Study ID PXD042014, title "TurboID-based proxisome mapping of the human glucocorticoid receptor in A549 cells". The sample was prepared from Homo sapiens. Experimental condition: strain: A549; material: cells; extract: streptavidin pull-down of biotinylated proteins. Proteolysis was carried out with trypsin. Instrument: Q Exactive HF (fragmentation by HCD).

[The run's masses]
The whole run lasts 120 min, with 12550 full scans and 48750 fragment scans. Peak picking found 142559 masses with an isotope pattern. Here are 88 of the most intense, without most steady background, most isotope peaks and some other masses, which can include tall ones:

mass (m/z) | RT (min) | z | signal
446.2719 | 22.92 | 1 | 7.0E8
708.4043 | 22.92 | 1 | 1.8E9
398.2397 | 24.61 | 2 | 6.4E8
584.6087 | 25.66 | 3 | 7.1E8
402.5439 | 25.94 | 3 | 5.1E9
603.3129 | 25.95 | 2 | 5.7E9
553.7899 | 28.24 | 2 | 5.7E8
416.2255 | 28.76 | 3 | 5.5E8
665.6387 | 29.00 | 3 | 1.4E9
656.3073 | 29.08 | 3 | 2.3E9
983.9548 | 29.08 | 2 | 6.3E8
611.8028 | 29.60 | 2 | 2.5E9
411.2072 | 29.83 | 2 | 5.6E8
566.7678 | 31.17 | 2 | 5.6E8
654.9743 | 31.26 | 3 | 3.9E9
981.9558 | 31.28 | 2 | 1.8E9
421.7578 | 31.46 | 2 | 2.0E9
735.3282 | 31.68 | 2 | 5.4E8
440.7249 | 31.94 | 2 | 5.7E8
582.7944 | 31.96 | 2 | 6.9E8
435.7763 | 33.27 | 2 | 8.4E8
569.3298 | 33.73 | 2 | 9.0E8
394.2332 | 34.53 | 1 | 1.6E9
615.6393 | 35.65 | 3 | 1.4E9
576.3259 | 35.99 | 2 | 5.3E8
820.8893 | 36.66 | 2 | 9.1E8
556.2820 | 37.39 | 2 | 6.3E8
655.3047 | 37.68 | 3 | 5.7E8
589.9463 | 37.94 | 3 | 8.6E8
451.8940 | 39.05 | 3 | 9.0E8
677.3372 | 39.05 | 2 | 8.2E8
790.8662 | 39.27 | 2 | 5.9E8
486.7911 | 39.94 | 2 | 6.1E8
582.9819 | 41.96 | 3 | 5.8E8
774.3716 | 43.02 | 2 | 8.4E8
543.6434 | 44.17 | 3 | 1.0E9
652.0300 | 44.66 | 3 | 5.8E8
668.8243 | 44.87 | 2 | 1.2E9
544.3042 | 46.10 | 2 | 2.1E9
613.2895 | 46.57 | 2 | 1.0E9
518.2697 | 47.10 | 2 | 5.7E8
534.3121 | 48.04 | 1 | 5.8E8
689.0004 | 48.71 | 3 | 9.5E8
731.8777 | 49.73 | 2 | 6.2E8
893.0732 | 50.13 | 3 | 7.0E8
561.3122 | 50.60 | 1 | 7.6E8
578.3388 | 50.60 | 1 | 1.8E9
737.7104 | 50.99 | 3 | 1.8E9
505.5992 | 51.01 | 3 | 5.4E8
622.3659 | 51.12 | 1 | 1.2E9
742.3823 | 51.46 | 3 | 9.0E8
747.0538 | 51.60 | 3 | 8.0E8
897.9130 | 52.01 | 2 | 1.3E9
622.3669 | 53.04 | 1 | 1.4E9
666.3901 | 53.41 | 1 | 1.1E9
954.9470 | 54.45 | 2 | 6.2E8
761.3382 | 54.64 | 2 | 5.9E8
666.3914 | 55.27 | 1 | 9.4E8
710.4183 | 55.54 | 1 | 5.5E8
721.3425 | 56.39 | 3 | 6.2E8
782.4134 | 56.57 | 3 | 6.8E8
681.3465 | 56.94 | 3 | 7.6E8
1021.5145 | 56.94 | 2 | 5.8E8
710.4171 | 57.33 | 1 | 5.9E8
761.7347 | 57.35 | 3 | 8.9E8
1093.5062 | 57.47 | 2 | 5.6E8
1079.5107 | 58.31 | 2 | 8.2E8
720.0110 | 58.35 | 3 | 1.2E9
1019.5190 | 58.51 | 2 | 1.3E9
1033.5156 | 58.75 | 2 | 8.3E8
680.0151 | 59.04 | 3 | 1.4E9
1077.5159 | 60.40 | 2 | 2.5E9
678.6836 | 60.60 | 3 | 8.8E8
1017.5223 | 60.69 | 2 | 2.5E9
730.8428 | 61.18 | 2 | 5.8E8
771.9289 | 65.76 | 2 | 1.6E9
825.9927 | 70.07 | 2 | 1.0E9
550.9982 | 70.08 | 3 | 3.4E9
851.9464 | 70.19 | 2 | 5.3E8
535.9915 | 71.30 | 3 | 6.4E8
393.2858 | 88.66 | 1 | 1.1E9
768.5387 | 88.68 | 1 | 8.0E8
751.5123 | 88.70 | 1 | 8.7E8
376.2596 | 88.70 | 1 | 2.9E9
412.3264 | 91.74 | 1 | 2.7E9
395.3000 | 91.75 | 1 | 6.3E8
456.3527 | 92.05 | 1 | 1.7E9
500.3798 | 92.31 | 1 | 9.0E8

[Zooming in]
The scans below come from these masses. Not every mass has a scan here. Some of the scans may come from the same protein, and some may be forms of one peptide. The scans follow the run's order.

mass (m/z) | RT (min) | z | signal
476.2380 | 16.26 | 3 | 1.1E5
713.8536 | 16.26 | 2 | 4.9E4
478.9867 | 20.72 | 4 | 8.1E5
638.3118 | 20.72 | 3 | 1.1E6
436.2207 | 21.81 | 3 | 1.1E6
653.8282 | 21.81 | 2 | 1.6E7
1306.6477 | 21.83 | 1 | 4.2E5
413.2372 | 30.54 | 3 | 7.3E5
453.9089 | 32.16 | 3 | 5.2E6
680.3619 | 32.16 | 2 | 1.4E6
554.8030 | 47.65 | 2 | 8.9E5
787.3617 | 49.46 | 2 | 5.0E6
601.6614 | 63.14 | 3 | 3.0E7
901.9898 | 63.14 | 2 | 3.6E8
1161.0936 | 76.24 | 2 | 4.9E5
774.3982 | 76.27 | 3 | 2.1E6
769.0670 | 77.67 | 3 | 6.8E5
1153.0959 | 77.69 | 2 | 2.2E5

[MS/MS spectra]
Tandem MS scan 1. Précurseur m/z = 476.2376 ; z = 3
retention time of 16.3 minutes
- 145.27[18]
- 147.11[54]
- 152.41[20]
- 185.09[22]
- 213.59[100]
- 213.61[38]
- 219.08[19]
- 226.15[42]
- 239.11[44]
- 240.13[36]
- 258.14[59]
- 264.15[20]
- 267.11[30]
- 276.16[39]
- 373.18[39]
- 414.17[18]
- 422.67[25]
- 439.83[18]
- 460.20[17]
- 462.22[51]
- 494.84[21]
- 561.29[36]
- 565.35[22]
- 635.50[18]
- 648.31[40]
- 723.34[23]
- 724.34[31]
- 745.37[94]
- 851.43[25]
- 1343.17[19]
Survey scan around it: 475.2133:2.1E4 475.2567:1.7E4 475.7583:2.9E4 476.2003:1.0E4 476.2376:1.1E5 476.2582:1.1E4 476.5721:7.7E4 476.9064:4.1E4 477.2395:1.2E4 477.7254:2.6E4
Best candidate: AM(ox)HTPKPSVGEEK (prob. 0.99)
From: Proliferation marker protein Ki-67 (MKI67, P46013)
What each peak is: y1 (147.11); y2 (276.16); y4 (462.22); y5 (561.29); y6 (648.31); y7 (745.37); y7++ (373.18); b2 (219.08); y2-H2O (258.14); internal-PS (185.09); internal-PK (226.15); internal-HT (239.11)

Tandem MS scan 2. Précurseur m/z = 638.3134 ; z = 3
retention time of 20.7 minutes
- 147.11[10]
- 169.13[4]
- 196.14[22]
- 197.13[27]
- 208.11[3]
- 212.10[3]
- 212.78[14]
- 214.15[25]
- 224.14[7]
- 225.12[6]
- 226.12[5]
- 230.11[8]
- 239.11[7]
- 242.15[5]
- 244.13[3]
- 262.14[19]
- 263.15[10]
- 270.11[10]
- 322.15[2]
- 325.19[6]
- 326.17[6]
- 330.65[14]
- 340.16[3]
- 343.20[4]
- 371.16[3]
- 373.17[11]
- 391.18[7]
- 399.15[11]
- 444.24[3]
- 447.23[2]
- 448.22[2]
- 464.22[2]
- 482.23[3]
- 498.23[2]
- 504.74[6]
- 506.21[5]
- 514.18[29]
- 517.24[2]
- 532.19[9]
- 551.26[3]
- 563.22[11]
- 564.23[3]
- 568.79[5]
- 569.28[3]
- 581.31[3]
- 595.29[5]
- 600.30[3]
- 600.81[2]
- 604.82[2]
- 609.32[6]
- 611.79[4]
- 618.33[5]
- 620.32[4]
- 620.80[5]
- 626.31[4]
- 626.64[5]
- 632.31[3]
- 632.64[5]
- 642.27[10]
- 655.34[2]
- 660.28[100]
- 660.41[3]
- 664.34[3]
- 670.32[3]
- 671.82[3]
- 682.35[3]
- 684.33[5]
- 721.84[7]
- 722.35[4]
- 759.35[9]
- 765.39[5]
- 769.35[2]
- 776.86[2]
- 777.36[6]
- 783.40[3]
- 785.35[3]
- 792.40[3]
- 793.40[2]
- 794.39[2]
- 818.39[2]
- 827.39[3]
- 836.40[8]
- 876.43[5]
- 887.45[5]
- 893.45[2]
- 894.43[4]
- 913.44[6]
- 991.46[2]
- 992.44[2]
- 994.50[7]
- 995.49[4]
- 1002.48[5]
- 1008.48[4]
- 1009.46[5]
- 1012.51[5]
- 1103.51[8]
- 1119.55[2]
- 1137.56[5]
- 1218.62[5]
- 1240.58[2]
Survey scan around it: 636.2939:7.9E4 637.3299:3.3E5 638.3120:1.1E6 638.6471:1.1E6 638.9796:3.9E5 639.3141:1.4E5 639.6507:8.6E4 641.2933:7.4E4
Best candidate: QLTQTTHTDKVPGDEDK (prob. 0.99)
From: Proliferation marker protein Ki-67 (MKI67, P46013)
What each peak is: y1 (147.11); y2 (262.14); y3 (391.18); y4 (506.21); y5 (563.22); y6 (660.28); y6++ (330.65); y7 (759.35); y8 (887.45); y9 (1002.48); y10 (1103.51); y11 (1240.58); y11++ (620.80); y13++ (721.84); y15++ (836.40); b2 (242.15); b3 (343.20); y2-H2O (244.13); y3-H2O (373.17); y6-H2O (642.27); y11-H2O++ (611.79); y14-H2O++ (776.86); y14-NH3++ (777.36); y15-H2O++ (827.39); b2-H2O (224.14); b2-NH3 (225.12); b3-H2O (325.19); b3-NH3 (326.17); b6-H2O (655.34); b7-H2O (792.40); b7-NH3 (793.40); b8-H2O (893.45); b8-NH3 (894.43); b8-H2O++ (447.23); b9-H2O (1008.48); b9-NH3 (1009.46); b9-H2O++ (504.74); b10-NH3 (1137.56); b10-H2O++ (568.79); b10-NH3++ (569.28); b11-H2O++ (618.33); a2 (214.15); prec-H2O+++ (632.31); prec-NH3+++ (632.64); internal-VP-CO (169.13); internal-VP (197.13); internal-TQ-H2O (212.10); internal-TQ (230.11); internal-TH (239.11); internal-PGD (270.11); internal-TTH-H2O (322.15); internal-TTH (340.16); internal-PGDE (399.15); internal-LTQT (444.24); internal-HTDK (482.23); internal-PGDED (514.18); b7-NH3 13C (794.39)

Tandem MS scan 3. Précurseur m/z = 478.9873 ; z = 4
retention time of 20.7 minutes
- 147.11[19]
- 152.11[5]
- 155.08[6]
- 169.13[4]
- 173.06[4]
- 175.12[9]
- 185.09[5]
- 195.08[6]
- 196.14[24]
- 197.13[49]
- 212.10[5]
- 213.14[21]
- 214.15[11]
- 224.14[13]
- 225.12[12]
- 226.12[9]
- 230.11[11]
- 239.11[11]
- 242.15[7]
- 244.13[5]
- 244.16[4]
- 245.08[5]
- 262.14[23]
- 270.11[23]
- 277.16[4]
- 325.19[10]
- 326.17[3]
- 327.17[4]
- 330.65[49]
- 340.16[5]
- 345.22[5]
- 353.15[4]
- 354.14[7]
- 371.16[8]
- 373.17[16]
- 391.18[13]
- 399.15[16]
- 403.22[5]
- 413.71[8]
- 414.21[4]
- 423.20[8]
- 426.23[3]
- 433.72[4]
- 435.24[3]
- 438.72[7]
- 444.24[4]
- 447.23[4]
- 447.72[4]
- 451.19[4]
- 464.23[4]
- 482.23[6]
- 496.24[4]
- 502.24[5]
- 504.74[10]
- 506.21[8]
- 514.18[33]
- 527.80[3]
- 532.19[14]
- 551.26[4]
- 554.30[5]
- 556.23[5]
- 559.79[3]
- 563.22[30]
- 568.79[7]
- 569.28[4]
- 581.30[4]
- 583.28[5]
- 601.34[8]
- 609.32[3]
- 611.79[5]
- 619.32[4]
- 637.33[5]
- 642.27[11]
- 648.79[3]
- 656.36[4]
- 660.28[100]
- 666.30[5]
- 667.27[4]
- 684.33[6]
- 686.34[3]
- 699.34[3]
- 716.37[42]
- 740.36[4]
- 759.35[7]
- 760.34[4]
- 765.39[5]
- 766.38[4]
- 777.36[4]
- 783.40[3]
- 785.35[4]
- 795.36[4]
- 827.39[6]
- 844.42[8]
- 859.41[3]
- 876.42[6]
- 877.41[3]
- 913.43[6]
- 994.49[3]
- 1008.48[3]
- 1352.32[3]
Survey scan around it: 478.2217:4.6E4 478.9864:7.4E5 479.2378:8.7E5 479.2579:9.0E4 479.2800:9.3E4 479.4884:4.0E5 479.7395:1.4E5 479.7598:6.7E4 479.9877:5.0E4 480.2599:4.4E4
Same neutral mass as scan 2, at another charge and at about the same time. The peaks in common include scan 2's b2, y1, y2, y3, y4, y6, y6++ and y7.
Best candidate: QLTQTTHTDKVPGDEDK (prob. 0.98)
From: Proliferation marker protein Ki-67 (MKI67, P46013)
What each peak is: y1 (147.11); y2 (262.14); y3 (391.18); y4 (506.21); y6 (660.28); y6++ (330.65); y7 (759.35); b2 (242.15); y2-H2O (244.13); y3-H2O (373.17); y6-H2O (642.27); y11-H2O++ (611.79); y14-NH3++ (777.36); y15-H2O++ (827.39); b2-H2O (224.14); b2-NH3 (225.12); b3-H2O (325.19); b3-NH3 (326.17); b5-H2O (554.30); b8-H2O++ (447.23); b8-NH3++ (447.72); b9-H2O (1008.48); b9-H2O++ (504.74); b10-H2O++ (568.79); b10-NH3++ (569.28); a2 (214.15); internal-PG (155.08); internal-VP-CO (169.13); internal-GD (173.06); internal-VP (197.13); internal-TQ-H2O (212.10); internal-TQ (230.11); internal-TH (239.11); internal-DE (245.08); internal-PGD (270.11); internal-TTH (340.16); internal-HTD (354.14); internal-PGDE (399.15); internal-HTDK (482.23); internal-PGDED (514.18)

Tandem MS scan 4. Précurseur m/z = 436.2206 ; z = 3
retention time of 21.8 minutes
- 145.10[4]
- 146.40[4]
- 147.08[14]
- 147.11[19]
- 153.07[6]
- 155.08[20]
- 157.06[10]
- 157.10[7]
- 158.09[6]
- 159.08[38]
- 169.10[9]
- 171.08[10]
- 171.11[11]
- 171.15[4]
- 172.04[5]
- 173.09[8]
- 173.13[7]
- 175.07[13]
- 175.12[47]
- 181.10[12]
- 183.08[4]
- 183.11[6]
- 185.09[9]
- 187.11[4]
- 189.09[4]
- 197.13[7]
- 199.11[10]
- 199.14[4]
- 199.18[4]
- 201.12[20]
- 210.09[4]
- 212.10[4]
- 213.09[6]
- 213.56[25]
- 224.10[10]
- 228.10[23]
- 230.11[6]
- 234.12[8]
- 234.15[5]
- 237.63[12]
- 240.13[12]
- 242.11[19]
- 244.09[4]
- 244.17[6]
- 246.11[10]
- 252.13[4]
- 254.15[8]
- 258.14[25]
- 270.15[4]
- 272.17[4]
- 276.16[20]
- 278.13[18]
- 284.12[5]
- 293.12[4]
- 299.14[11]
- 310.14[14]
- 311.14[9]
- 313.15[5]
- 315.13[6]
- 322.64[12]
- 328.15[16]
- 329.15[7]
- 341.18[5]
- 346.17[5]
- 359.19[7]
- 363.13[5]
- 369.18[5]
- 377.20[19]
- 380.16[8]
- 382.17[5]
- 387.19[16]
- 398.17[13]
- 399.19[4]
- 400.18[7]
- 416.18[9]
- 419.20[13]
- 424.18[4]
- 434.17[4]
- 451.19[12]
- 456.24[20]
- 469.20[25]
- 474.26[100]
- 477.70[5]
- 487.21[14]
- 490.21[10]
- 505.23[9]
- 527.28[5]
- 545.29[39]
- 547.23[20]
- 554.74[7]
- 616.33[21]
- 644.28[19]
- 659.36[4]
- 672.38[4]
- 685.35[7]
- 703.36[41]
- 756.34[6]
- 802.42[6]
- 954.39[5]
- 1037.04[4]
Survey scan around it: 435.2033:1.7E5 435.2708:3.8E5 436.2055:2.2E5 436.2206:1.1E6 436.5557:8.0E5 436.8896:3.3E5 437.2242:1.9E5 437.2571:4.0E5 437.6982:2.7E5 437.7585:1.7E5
Best candidate: SSASTAVSAAPTEK (prob. 0.99)
From: Glucocorticoid receptor (NR3C1, P04150)
What each peak is: y1 (147.11); y2 (276.16); y3 (377.20); y4 (474.26); y4++ (237.63); y5 (545.29); y6 (616.33); y7 (703.36); b2 (175.07); b3 (246.11); b6 (505.23); y2-H2O (258.14); y3-H2O (359.19); y4-H2O (456.24); y5-H2O (527.28); y7-H2O (685.35); b2-H2O (157.06); b3-H2O (228.10); b4-H2O (315.13); b5-H2O (416.18); b6-H2O (487.21); a2 (147.08); internal-SAA-H2O (212.10); internal-SAA (230.11); internal-AAP (240.13); internal-APT-H2O (252.13); internal-APT (270.15); internal-PTE-H2O (310.14); internal-PTE (328.15); internal-AAPT (341.18); internal-APTE (399.19)

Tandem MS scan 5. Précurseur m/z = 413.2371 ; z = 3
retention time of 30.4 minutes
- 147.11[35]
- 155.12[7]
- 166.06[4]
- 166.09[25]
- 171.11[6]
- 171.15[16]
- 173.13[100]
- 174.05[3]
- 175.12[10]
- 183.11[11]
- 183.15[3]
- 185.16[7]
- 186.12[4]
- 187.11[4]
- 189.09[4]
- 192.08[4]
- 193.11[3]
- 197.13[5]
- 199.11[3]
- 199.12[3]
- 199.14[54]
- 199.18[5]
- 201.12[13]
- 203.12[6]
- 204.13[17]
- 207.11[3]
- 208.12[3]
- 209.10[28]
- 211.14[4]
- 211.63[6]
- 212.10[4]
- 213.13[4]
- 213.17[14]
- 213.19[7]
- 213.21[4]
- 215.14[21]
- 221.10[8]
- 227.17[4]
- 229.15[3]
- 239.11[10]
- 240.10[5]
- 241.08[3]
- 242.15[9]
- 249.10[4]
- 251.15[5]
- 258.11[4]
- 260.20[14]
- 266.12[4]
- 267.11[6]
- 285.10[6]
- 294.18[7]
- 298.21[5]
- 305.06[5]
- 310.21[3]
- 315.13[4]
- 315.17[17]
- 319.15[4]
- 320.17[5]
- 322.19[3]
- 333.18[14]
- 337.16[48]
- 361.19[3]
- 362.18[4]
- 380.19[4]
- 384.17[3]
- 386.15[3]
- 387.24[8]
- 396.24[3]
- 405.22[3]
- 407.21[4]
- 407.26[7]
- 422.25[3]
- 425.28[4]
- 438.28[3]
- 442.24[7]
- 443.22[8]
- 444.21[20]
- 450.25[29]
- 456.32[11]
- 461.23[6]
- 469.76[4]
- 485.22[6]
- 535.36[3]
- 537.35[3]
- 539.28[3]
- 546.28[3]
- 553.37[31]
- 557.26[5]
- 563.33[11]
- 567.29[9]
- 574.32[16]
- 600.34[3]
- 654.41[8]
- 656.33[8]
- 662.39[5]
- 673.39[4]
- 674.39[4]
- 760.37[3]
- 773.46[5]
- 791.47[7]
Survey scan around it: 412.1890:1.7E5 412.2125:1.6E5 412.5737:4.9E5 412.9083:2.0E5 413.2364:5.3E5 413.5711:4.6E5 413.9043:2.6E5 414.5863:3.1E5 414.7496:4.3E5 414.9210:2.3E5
Best candidate: SLVM(ox)HTPPVLK (prob. 0.99)
From: Proliferation marker protein Ki-67 (MKI67, P46013)
What each peak is: y1 (147.11); y2 (260.20); y4 (456.32); y5 (553.37); y6 (654.41); y7++ (396.24); y8++ (469.76); b2 (201.12); y7-H2O (773.46); y7-H2O++ (387.24); b2-H2O (183.11); a2 (173.13); internal-PPV (294.18); internal-PVL (310.21); internal-VM(ox)H (384.17); internal-M(ox)HT (386.15); internal-PPVL (407.26); internal-VM(ox)HT (485.22)

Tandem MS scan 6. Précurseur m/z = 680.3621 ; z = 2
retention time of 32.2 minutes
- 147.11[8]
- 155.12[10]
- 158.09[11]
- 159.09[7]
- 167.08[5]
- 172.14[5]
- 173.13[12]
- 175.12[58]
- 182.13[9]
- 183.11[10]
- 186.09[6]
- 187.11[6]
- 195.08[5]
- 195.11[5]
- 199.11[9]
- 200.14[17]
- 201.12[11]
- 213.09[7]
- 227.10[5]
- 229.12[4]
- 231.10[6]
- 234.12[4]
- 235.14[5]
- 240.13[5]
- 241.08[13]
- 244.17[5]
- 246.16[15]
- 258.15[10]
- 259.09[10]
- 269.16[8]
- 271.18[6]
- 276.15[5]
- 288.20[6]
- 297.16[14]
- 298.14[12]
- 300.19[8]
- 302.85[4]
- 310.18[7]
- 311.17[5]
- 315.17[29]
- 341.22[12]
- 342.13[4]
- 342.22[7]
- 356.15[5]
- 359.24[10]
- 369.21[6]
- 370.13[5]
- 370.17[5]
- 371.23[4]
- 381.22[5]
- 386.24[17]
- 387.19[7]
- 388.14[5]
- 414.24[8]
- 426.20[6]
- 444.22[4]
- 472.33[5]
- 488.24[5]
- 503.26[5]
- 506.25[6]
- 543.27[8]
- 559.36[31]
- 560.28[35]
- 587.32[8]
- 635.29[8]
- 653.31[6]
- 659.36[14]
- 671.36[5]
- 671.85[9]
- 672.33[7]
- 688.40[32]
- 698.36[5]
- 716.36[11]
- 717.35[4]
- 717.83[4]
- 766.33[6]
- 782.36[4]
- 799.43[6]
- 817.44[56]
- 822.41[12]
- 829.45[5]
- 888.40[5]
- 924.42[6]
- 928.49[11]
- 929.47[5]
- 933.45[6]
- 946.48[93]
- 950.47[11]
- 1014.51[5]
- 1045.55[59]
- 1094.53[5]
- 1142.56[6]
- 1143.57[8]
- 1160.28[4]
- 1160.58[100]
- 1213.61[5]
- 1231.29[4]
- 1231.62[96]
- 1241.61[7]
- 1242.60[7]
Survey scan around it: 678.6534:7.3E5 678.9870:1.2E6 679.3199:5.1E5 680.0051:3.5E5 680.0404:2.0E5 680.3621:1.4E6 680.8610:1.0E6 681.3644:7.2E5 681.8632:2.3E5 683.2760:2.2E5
Best candidate: KADVEEESLALR (prob. 0.99)
From: Proliferation marker protein Ki-67 (MKI67, P46013)
What each peak is: y1 (175.12); y2 (288.20); y3 (359.24); y4 (472.33); y5 (559.36); y6 (688.40); y7 (817.44); y8 (946.48); y9 (1045.55); y10 (1160.58); y11 (1231.62); b2 (200.14); b3 (315.17); b4 (414.24); b5 (543.27); b6 (672.33); b8 (888.40); y1-NH3 (158.09); y2-NH3 (271.18); y3-NH3 (342.22); y7-H2O (799.43); y11-H2O (1213.61); b2-H2O (182.13); b2-NH3 (183.11); b3-H2O (297.16); b3-NH3 (298.14); a2 (172.14); a4 (386.24); prec-H2O++ (671.36); internal-SL-CO (173.13); internal-SL (201.12); internal-VE (229.12); internal-EE-CO (231.10); internal-EE-H2O (241.08); internal-EE (259.09); internal-EEE-H2O (370.13); internal-EEE (388.14)

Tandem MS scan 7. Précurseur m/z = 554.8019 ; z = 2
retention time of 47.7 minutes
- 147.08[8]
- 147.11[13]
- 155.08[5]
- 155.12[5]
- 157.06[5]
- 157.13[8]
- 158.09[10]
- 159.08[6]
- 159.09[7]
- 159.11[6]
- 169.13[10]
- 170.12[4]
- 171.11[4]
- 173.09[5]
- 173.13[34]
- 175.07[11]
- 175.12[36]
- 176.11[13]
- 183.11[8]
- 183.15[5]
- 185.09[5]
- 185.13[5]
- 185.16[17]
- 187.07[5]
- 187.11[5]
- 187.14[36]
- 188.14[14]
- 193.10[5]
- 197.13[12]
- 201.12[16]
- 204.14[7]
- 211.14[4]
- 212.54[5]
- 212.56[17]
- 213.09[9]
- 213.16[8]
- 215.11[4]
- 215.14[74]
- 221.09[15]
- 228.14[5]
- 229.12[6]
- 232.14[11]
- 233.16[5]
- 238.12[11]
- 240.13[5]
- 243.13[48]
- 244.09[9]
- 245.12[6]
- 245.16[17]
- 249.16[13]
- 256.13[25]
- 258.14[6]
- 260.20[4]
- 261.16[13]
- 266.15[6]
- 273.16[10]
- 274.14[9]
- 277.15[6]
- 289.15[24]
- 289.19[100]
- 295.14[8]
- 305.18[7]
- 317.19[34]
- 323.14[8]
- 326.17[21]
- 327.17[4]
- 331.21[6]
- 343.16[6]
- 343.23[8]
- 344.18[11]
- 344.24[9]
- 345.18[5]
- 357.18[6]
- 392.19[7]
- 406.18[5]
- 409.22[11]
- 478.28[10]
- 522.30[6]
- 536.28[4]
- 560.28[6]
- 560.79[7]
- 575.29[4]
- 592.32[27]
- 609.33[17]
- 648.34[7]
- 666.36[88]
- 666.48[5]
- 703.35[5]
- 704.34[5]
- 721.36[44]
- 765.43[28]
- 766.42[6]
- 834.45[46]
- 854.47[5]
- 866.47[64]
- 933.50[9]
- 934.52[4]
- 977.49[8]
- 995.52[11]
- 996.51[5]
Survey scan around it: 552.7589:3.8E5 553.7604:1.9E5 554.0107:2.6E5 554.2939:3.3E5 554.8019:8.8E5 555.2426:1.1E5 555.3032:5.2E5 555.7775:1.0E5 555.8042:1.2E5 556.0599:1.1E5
Best candidate: LETVGSIFSR (prob. 0.99)
From: Small ribosomal subunit protein mS23 (MRPS23, Q9Y3D9)
What each peak is: y1 (175.12); y3 (409.22); y4 (522.30); y5 (609.33); y6 (666.36); y7 (765.43); y8 (866.47); y9 (995.52); b2 (243.13); b3 (344.18); y1-NH3 (158.09); y2-NH3 (245.12); y3-NH3 (392.19); y6-H2O (648.34); b3-H2O (326.17); a2 (215.14); internal-TVG-H2O (240.13); internal-TVG (258.14); internal-TVGS (345.18)

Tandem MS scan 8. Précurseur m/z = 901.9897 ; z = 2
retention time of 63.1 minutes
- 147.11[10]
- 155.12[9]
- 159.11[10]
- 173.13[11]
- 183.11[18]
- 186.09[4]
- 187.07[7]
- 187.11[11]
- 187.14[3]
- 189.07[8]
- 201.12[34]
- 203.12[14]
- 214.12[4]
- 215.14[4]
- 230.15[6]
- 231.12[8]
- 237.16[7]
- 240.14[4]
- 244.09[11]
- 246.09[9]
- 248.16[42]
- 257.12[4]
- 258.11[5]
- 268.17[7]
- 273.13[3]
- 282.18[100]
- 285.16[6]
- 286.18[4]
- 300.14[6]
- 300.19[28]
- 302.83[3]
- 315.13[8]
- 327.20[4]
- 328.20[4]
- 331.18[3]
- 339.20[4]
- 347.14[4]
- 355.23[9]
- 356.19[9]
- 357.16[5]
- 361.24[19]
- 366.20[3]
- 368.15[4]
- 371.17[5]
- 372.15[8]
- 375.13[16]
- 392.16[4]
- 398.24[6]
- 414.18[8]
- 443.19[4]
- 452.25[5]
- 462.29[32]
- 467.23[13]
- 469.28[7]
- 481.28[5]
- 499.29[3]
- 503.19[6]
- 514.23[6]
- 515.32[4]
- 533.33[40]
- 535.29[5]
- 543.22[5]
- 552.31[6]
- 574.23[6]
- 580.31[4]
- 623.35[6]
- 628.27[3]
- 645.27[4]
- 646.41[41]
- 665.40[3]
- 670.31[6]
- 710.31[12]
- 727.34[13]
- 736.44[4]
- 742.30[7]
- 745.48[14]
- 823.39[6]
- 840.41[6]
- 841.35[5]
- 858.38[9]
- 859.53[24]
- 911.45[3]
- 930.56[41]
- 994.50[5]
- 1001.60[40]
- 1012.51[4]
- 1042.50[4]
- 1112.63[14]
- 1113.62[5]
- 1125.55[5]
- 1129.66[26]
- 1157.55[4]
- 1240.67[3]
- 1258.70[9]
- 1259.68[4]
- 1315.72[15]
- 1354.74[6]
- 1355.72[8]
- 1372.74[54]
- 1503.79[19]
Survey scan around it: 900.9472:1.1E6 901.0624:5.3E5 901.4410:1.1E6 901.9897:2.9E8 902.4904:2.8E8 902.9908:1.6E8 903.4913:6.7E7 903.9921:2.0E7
Best candidate: ISVMGGEQAANVLATITK (prob. 0.99)
From: Methylcrotonoyl-CoA carboxylase beta chain, mitochondrial (MCCC2, Q9HCC0)
What each peak is: y1 (147.11); y2 (248.16); y3 (361.24); y4 (462.29); y5 (533.33); y6 (646.41); y7 (745.48); y8 (859.53); y9 (930.56); y10 (1001.60); y11 (1129.66); y12 (1258.70); y13 (1315.72); y14 (1372.74); y15 (1503.79); b2 (201.12); b3 (300.19); b12 (1157.55); y2-H2O (230.15); y5-H2O (515.32); y11-NH3 (1112.63); y14-H2O (1354.74); y14-NH3 (1355.72); b2-H2O (183.11); b3-H2O (282.18); a2 (173.13); internal-SV-CO (159.11); internal-AN (186.09); internal-GE (187.07); internal-SV (187.11); internal-TI-CO (187.14); internal-MG (189.07); internal-VM-CO (203.12); internal-NV (214.12); internal-TI (215.14); internal-VM (231.12); internal-GGE (244.09); internal-MGG (246.09); internal-AAN (257.12); internal-EQ (258.11); internal-LAT-H2O (268.17); internal-ANV (285.16); internal-LAT (286.18); internal-GEQ (315.13); internal-NVL (327.20); internal-AANV (356.19); internal-GGEQ (372.15); internal-ANVL (398.24)

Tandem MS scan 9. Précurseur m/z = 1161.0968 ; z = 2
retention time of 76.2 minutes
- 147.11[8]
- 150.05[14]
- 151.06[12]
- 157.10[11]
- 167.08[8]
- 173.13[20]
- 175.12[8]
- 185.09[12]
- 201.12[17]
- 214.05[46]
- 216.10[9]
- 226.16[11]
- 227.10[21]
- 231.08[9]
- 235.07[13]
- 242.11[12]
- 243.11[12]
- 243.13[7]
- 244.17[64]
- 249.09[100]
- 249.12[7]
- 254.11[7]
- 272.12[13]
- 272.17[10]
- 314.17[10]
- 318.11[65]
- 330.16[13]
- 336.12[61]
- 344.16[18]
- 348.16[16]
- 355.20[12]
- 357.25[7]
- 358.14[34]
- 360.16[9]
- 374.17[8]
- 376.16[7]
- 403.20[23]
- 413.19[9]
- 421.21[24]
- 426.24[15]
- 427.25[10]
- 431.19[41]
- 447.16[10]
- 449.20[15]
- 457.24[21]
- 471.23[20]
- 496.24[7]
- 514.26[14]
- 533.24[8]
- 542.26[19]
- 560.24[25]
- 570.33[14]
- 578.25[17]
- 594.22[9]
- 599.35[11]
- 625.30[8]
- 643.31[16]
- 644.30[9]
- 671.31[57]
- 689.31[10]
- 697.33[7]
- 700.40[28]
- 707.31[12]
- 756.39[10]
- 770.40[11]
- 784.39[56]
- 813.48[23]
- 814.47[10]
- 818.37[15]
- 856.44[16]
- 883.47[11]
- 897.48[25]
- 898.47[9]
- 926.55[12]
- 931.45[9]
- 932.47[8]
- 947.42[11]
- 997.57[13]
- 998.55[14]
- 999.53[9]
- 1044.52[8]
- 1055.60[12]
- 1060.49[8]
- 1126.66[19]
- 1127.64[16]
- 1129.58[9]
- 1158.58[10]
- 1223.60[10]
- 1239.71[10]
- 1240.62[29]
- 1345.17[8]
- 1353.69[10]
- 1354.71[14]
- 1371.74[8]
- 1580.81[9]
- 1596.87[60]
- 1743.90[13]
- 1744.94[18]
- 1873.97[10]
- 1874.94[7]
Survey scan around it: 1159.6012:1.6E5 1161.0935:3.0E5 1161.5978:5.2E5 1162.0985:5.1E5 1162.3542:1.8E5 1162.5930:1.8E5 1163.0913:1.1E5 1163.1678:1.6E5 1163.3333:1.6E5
Best candidate: TM(ox)SIEFPEMLAEIITNQIPK (prob. 0.99)
From: Glucocorticoid receptor (NR3C1, P04150)
What each peak is: y1 (147.11); y2 (244.17); y3 (357.25); y5 (599.35); y6 (700.40); y7 (813.48); y8 (926.55); y9 (1055.60); y10 (1126.66); y11 (1239.71); y14 (1596.87); y15 (1743.90); b2 (249.09); b3 (336.12); b4 (449.20); b5 (578.25); y2-H2O (226.16); b2-CH4SO (185.09); b2-H2O (231.08); b3-CH4SO (272.12); b3-H2O (318.11); b4-H2O (431.19); b5-H2O (560.24); b6-H2O (707.31); a4 (421.21); internal-LAE (314.17); internal-SIE (330.16); internal-TNQ (344.16); internal-M(ox)SI (348.16); internal-PEM (358.14); internal-EFP (374.17); internal-LAEI (427.25); internal-ITNQ (457.24); internal-PEML (471.23); internal-PEMLA (542.26); internal-PEMLAE (671.31)

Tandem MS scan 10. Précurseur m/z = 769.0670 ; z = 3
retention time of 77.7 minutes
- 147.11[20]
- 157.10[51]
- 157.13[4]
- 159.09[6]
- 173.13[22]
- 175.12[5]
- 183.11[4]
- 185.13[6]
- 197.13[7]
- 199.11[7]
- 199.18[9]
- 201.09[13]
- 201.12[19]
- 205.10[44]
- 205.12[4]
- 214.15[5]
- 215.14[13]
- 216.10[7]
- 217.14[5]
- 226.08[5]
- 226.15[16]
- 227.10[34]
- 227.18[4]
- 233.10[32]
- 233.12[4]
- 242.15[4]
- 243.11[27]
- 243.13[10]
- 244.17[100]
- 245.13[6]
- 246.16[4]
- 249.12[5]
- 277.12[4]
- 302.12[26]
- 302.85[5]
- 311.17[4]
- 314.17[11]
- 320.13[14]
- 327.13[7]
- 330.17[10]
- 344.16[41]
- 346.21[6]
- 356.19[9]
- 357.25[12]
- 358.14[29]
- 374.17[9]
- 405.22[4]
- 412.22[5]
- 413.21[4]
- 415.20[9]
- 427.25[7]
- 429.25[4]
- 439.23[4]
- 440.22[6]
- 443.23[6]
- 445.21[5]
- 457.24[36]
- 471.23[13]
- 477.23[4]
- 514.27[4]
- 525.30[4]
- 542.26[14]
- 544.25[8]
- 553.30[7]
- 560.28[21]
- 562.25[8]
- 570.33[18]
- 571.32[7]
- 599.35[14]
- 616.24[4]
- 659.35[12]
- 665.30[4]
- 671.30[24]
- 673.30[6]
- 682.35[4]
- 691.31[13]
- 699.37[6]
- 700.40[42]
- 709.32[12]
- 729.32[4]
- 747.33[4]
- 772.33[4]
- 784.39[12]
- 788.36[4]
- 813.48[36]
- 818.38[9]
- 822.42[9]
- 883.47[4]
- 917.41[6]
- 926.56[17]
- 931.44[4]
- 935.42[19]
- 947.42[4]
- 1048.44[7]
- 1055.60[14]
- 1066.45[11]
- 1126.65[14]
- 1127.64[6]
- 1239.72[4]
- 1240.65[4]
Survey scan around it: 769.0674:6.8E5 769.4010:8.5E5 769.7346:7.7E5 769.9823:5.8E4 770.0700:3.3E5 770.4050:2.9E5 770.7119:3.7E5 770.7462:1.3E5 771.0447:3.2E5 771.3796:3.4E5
Relative to scan 9, the neutral mass is about 16.00 Da lighter. Shared peaks include that scan's y3, y5, y6, y7, y8, y9, y10 and y11. Moved by the same mass: that scan's b2 to 233.10, b3 to 320.13, b5 to 562.25.
Best candidate: TMSIEFPEMLAEIITNQIPK (prob. 0.99)
From: Glucocorticoid receptor (NR3C1, P04150)
What each peak is: y1 (147.11); y2 (244.17); y3 (357.25); y5 (599.35); y6 (700.40); y7 (813.48); y8 (926.56); y9 (1055.60); y10 (1126.65); y11 (1239.72); b2 (233.10); b3 (320.13); b5 (562.25); b6 (709.32); b8 (935.42); b9 (1066.45); y2-H2O (226.15); b3-H2O (302.12); b4-H2O (415.20); b5-H2O (544.25); b6-H2O (691.31); b7-H2O (788.36); b8-H2O (917.41); b9-H2O (1048.44); a2 (205.10); internal-LAE (314.17); internal-SIE (330.17); internal-TNQ (344.16); internal-NQI (356.19); internal-PEM (358.14); internal-EFP (374.17); internal-LAEI (427.25); internal-EMLA (445.21); internal-ITNQ (457.24); internal-PEML (471.23); internal-PEMLAE (671.30)

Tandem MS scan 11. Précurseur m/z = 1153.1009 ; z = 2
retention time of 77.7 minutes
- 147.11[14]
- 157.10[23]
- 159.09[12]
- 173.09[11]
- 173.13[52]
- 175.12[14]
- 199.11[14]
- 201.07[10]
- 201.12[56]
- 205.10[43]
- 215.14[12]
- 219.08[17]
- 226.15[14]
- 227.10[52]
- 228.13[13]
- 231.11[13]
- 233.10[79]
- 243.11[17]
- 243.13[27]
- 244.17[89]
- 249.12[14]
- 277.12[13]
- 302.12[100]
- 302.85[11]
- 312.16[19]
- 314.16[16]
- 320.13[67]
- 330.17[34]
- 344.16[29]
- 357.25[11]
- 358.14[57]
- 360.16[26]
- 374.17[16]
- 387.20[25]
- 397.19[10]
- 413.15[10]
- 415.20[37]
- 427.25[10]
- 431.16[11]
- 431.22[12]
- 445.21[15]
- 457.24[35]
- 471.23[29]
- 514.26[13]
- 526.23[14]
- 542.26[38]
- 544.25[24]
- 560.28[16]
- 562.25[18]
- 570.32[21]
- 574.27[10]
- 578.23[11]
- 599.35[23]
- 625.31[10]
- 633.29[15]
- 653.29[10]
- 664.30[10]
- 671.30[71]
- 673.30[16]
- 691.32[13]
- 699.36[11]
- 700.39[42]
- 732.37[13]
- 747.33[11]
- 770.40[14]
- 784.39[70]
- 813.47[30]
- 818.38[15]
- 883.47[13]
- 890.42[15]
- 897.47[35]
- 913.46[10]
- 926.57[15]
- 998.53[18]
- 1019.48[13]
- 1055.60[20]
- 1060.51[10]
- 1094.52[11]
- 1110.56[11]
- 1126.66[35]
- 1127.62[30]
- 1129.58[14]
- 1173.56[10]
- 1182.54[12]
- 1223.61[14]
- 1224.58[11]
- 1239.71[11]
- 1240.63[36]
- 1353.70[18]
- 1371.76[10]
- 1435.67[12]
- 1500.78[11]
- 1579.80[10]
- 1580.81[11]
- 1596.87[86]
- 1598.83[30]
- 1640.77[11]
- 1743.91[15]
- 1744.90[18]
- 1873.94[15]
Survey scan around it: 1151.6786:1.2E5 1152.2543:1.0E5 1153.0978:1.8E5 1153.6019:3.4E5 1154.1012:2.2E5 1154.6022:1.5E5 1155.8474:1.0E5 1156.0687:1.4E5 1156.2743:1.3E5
Same neutral mass as scan 10, at another charge and at about the same time. The peaks in common include scan 10's y3, y5, y6, y7, y8, y9, y10 and y11.
Best candidate: TMSIEFPEMLAEIITNQIPK (prob. 0.99)
From: Glucocorticoid receptor (NR3C1, P04150)
What each peak is: y1 (147.11); y2 (244.17); y3 (357.25); y5 (599.35); y6 (700.39); y7 (813.47); y8 (926.57); y9 (1055.60); y10 (1126.66); y11 (1239.71); y14 (1596.87); y15 (1743.91); b2 (233.10); b3 (320.13); b5 (562.25); y2-H2O (226.15); b3-H2O (302.12); b4-H2O (415.20); b5-H2O (544.25); b6-H2O (691.32); a2 (205.10); internal-SIE-H2O (312.16); internal-SIE (330.17); internal-TNQ (344.16); internal-PEM (358.14); internal-EFP (374.17); internal-LAEI (427.25); internal-EMLA (445.21); internal-ITNQ (457.24); internal-PEML (471.23); internal-PEMLA (542.26); internal-PEMLAE (671.30); y15 13C (1744.90)

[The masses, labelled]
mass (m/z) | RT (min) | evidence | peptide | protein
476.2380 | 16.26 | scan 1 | AM(ox)HTPKPSVGEEK | MKI67
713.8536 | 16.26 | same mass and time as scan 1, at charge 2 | AM(ox)HTPKPSVGEEK | MKI67
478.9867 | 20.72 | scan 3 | QLTQTTHTDKVPGDEDK | MKI67
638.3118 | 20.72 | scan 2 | QLTQTTHTDKVPGDEDK | MKI67
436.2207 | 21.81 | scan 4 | SSASTAVSAAPTEK | NR3C1
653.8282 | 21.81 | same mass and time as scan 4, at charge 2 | SSASTAVSAAPTEK | NR3C1
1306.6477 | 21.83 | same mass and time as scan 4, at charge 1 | SSASTAVSAAPTEK | NR3C1
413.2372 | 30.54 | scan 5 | SLVM(ox)HTPPVLK | MKI67
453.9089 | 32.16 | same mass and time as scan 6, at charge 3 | KADVEEESLALR | MKI67
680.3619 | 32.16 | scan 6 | KADVEEESLALR | MKI67
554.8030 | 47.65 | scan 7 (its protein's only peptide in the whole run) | LETVGSIFSR | MRPS23 (rests on one peptide)
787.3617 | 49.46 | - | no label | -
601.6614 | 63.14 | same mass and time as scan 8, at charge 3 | ISVMGGEQAANVLATITK | MCCC2
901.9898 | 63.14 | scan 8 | ISVMGGEQAANVLATITK | MCCC2
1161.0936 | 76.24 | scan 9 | TM(ox)SIEFPEMLAEIITNQIPK | NR3C1
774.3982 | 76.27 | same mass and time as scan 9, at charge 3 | TM(ox)SIEFPEMLAEIITNQIPK | NR3C1
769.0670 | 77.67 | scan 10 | TMSIEFPEMLAEIITNQIPK | NR3C1
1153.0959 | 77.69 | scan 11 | TMSIEFPEMLAEIITNQIPK | NR3C1

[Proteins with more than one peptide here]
- Scans 1, 2, 3, 5 and 6: 4 peptides of Proliferation marker protein Ki-67 (MKI67, P46013). These scans cover residues 538-548, 1295-1307, 2139-2155 and 2245-2256 of its 3256 residues.
- Scans 4, 9, 10 and 11: 2 peptides of Glucocorticoid receptor (NR3C1, P04150). These scans cover residues 141-154 and 744-763 of its 777 residues.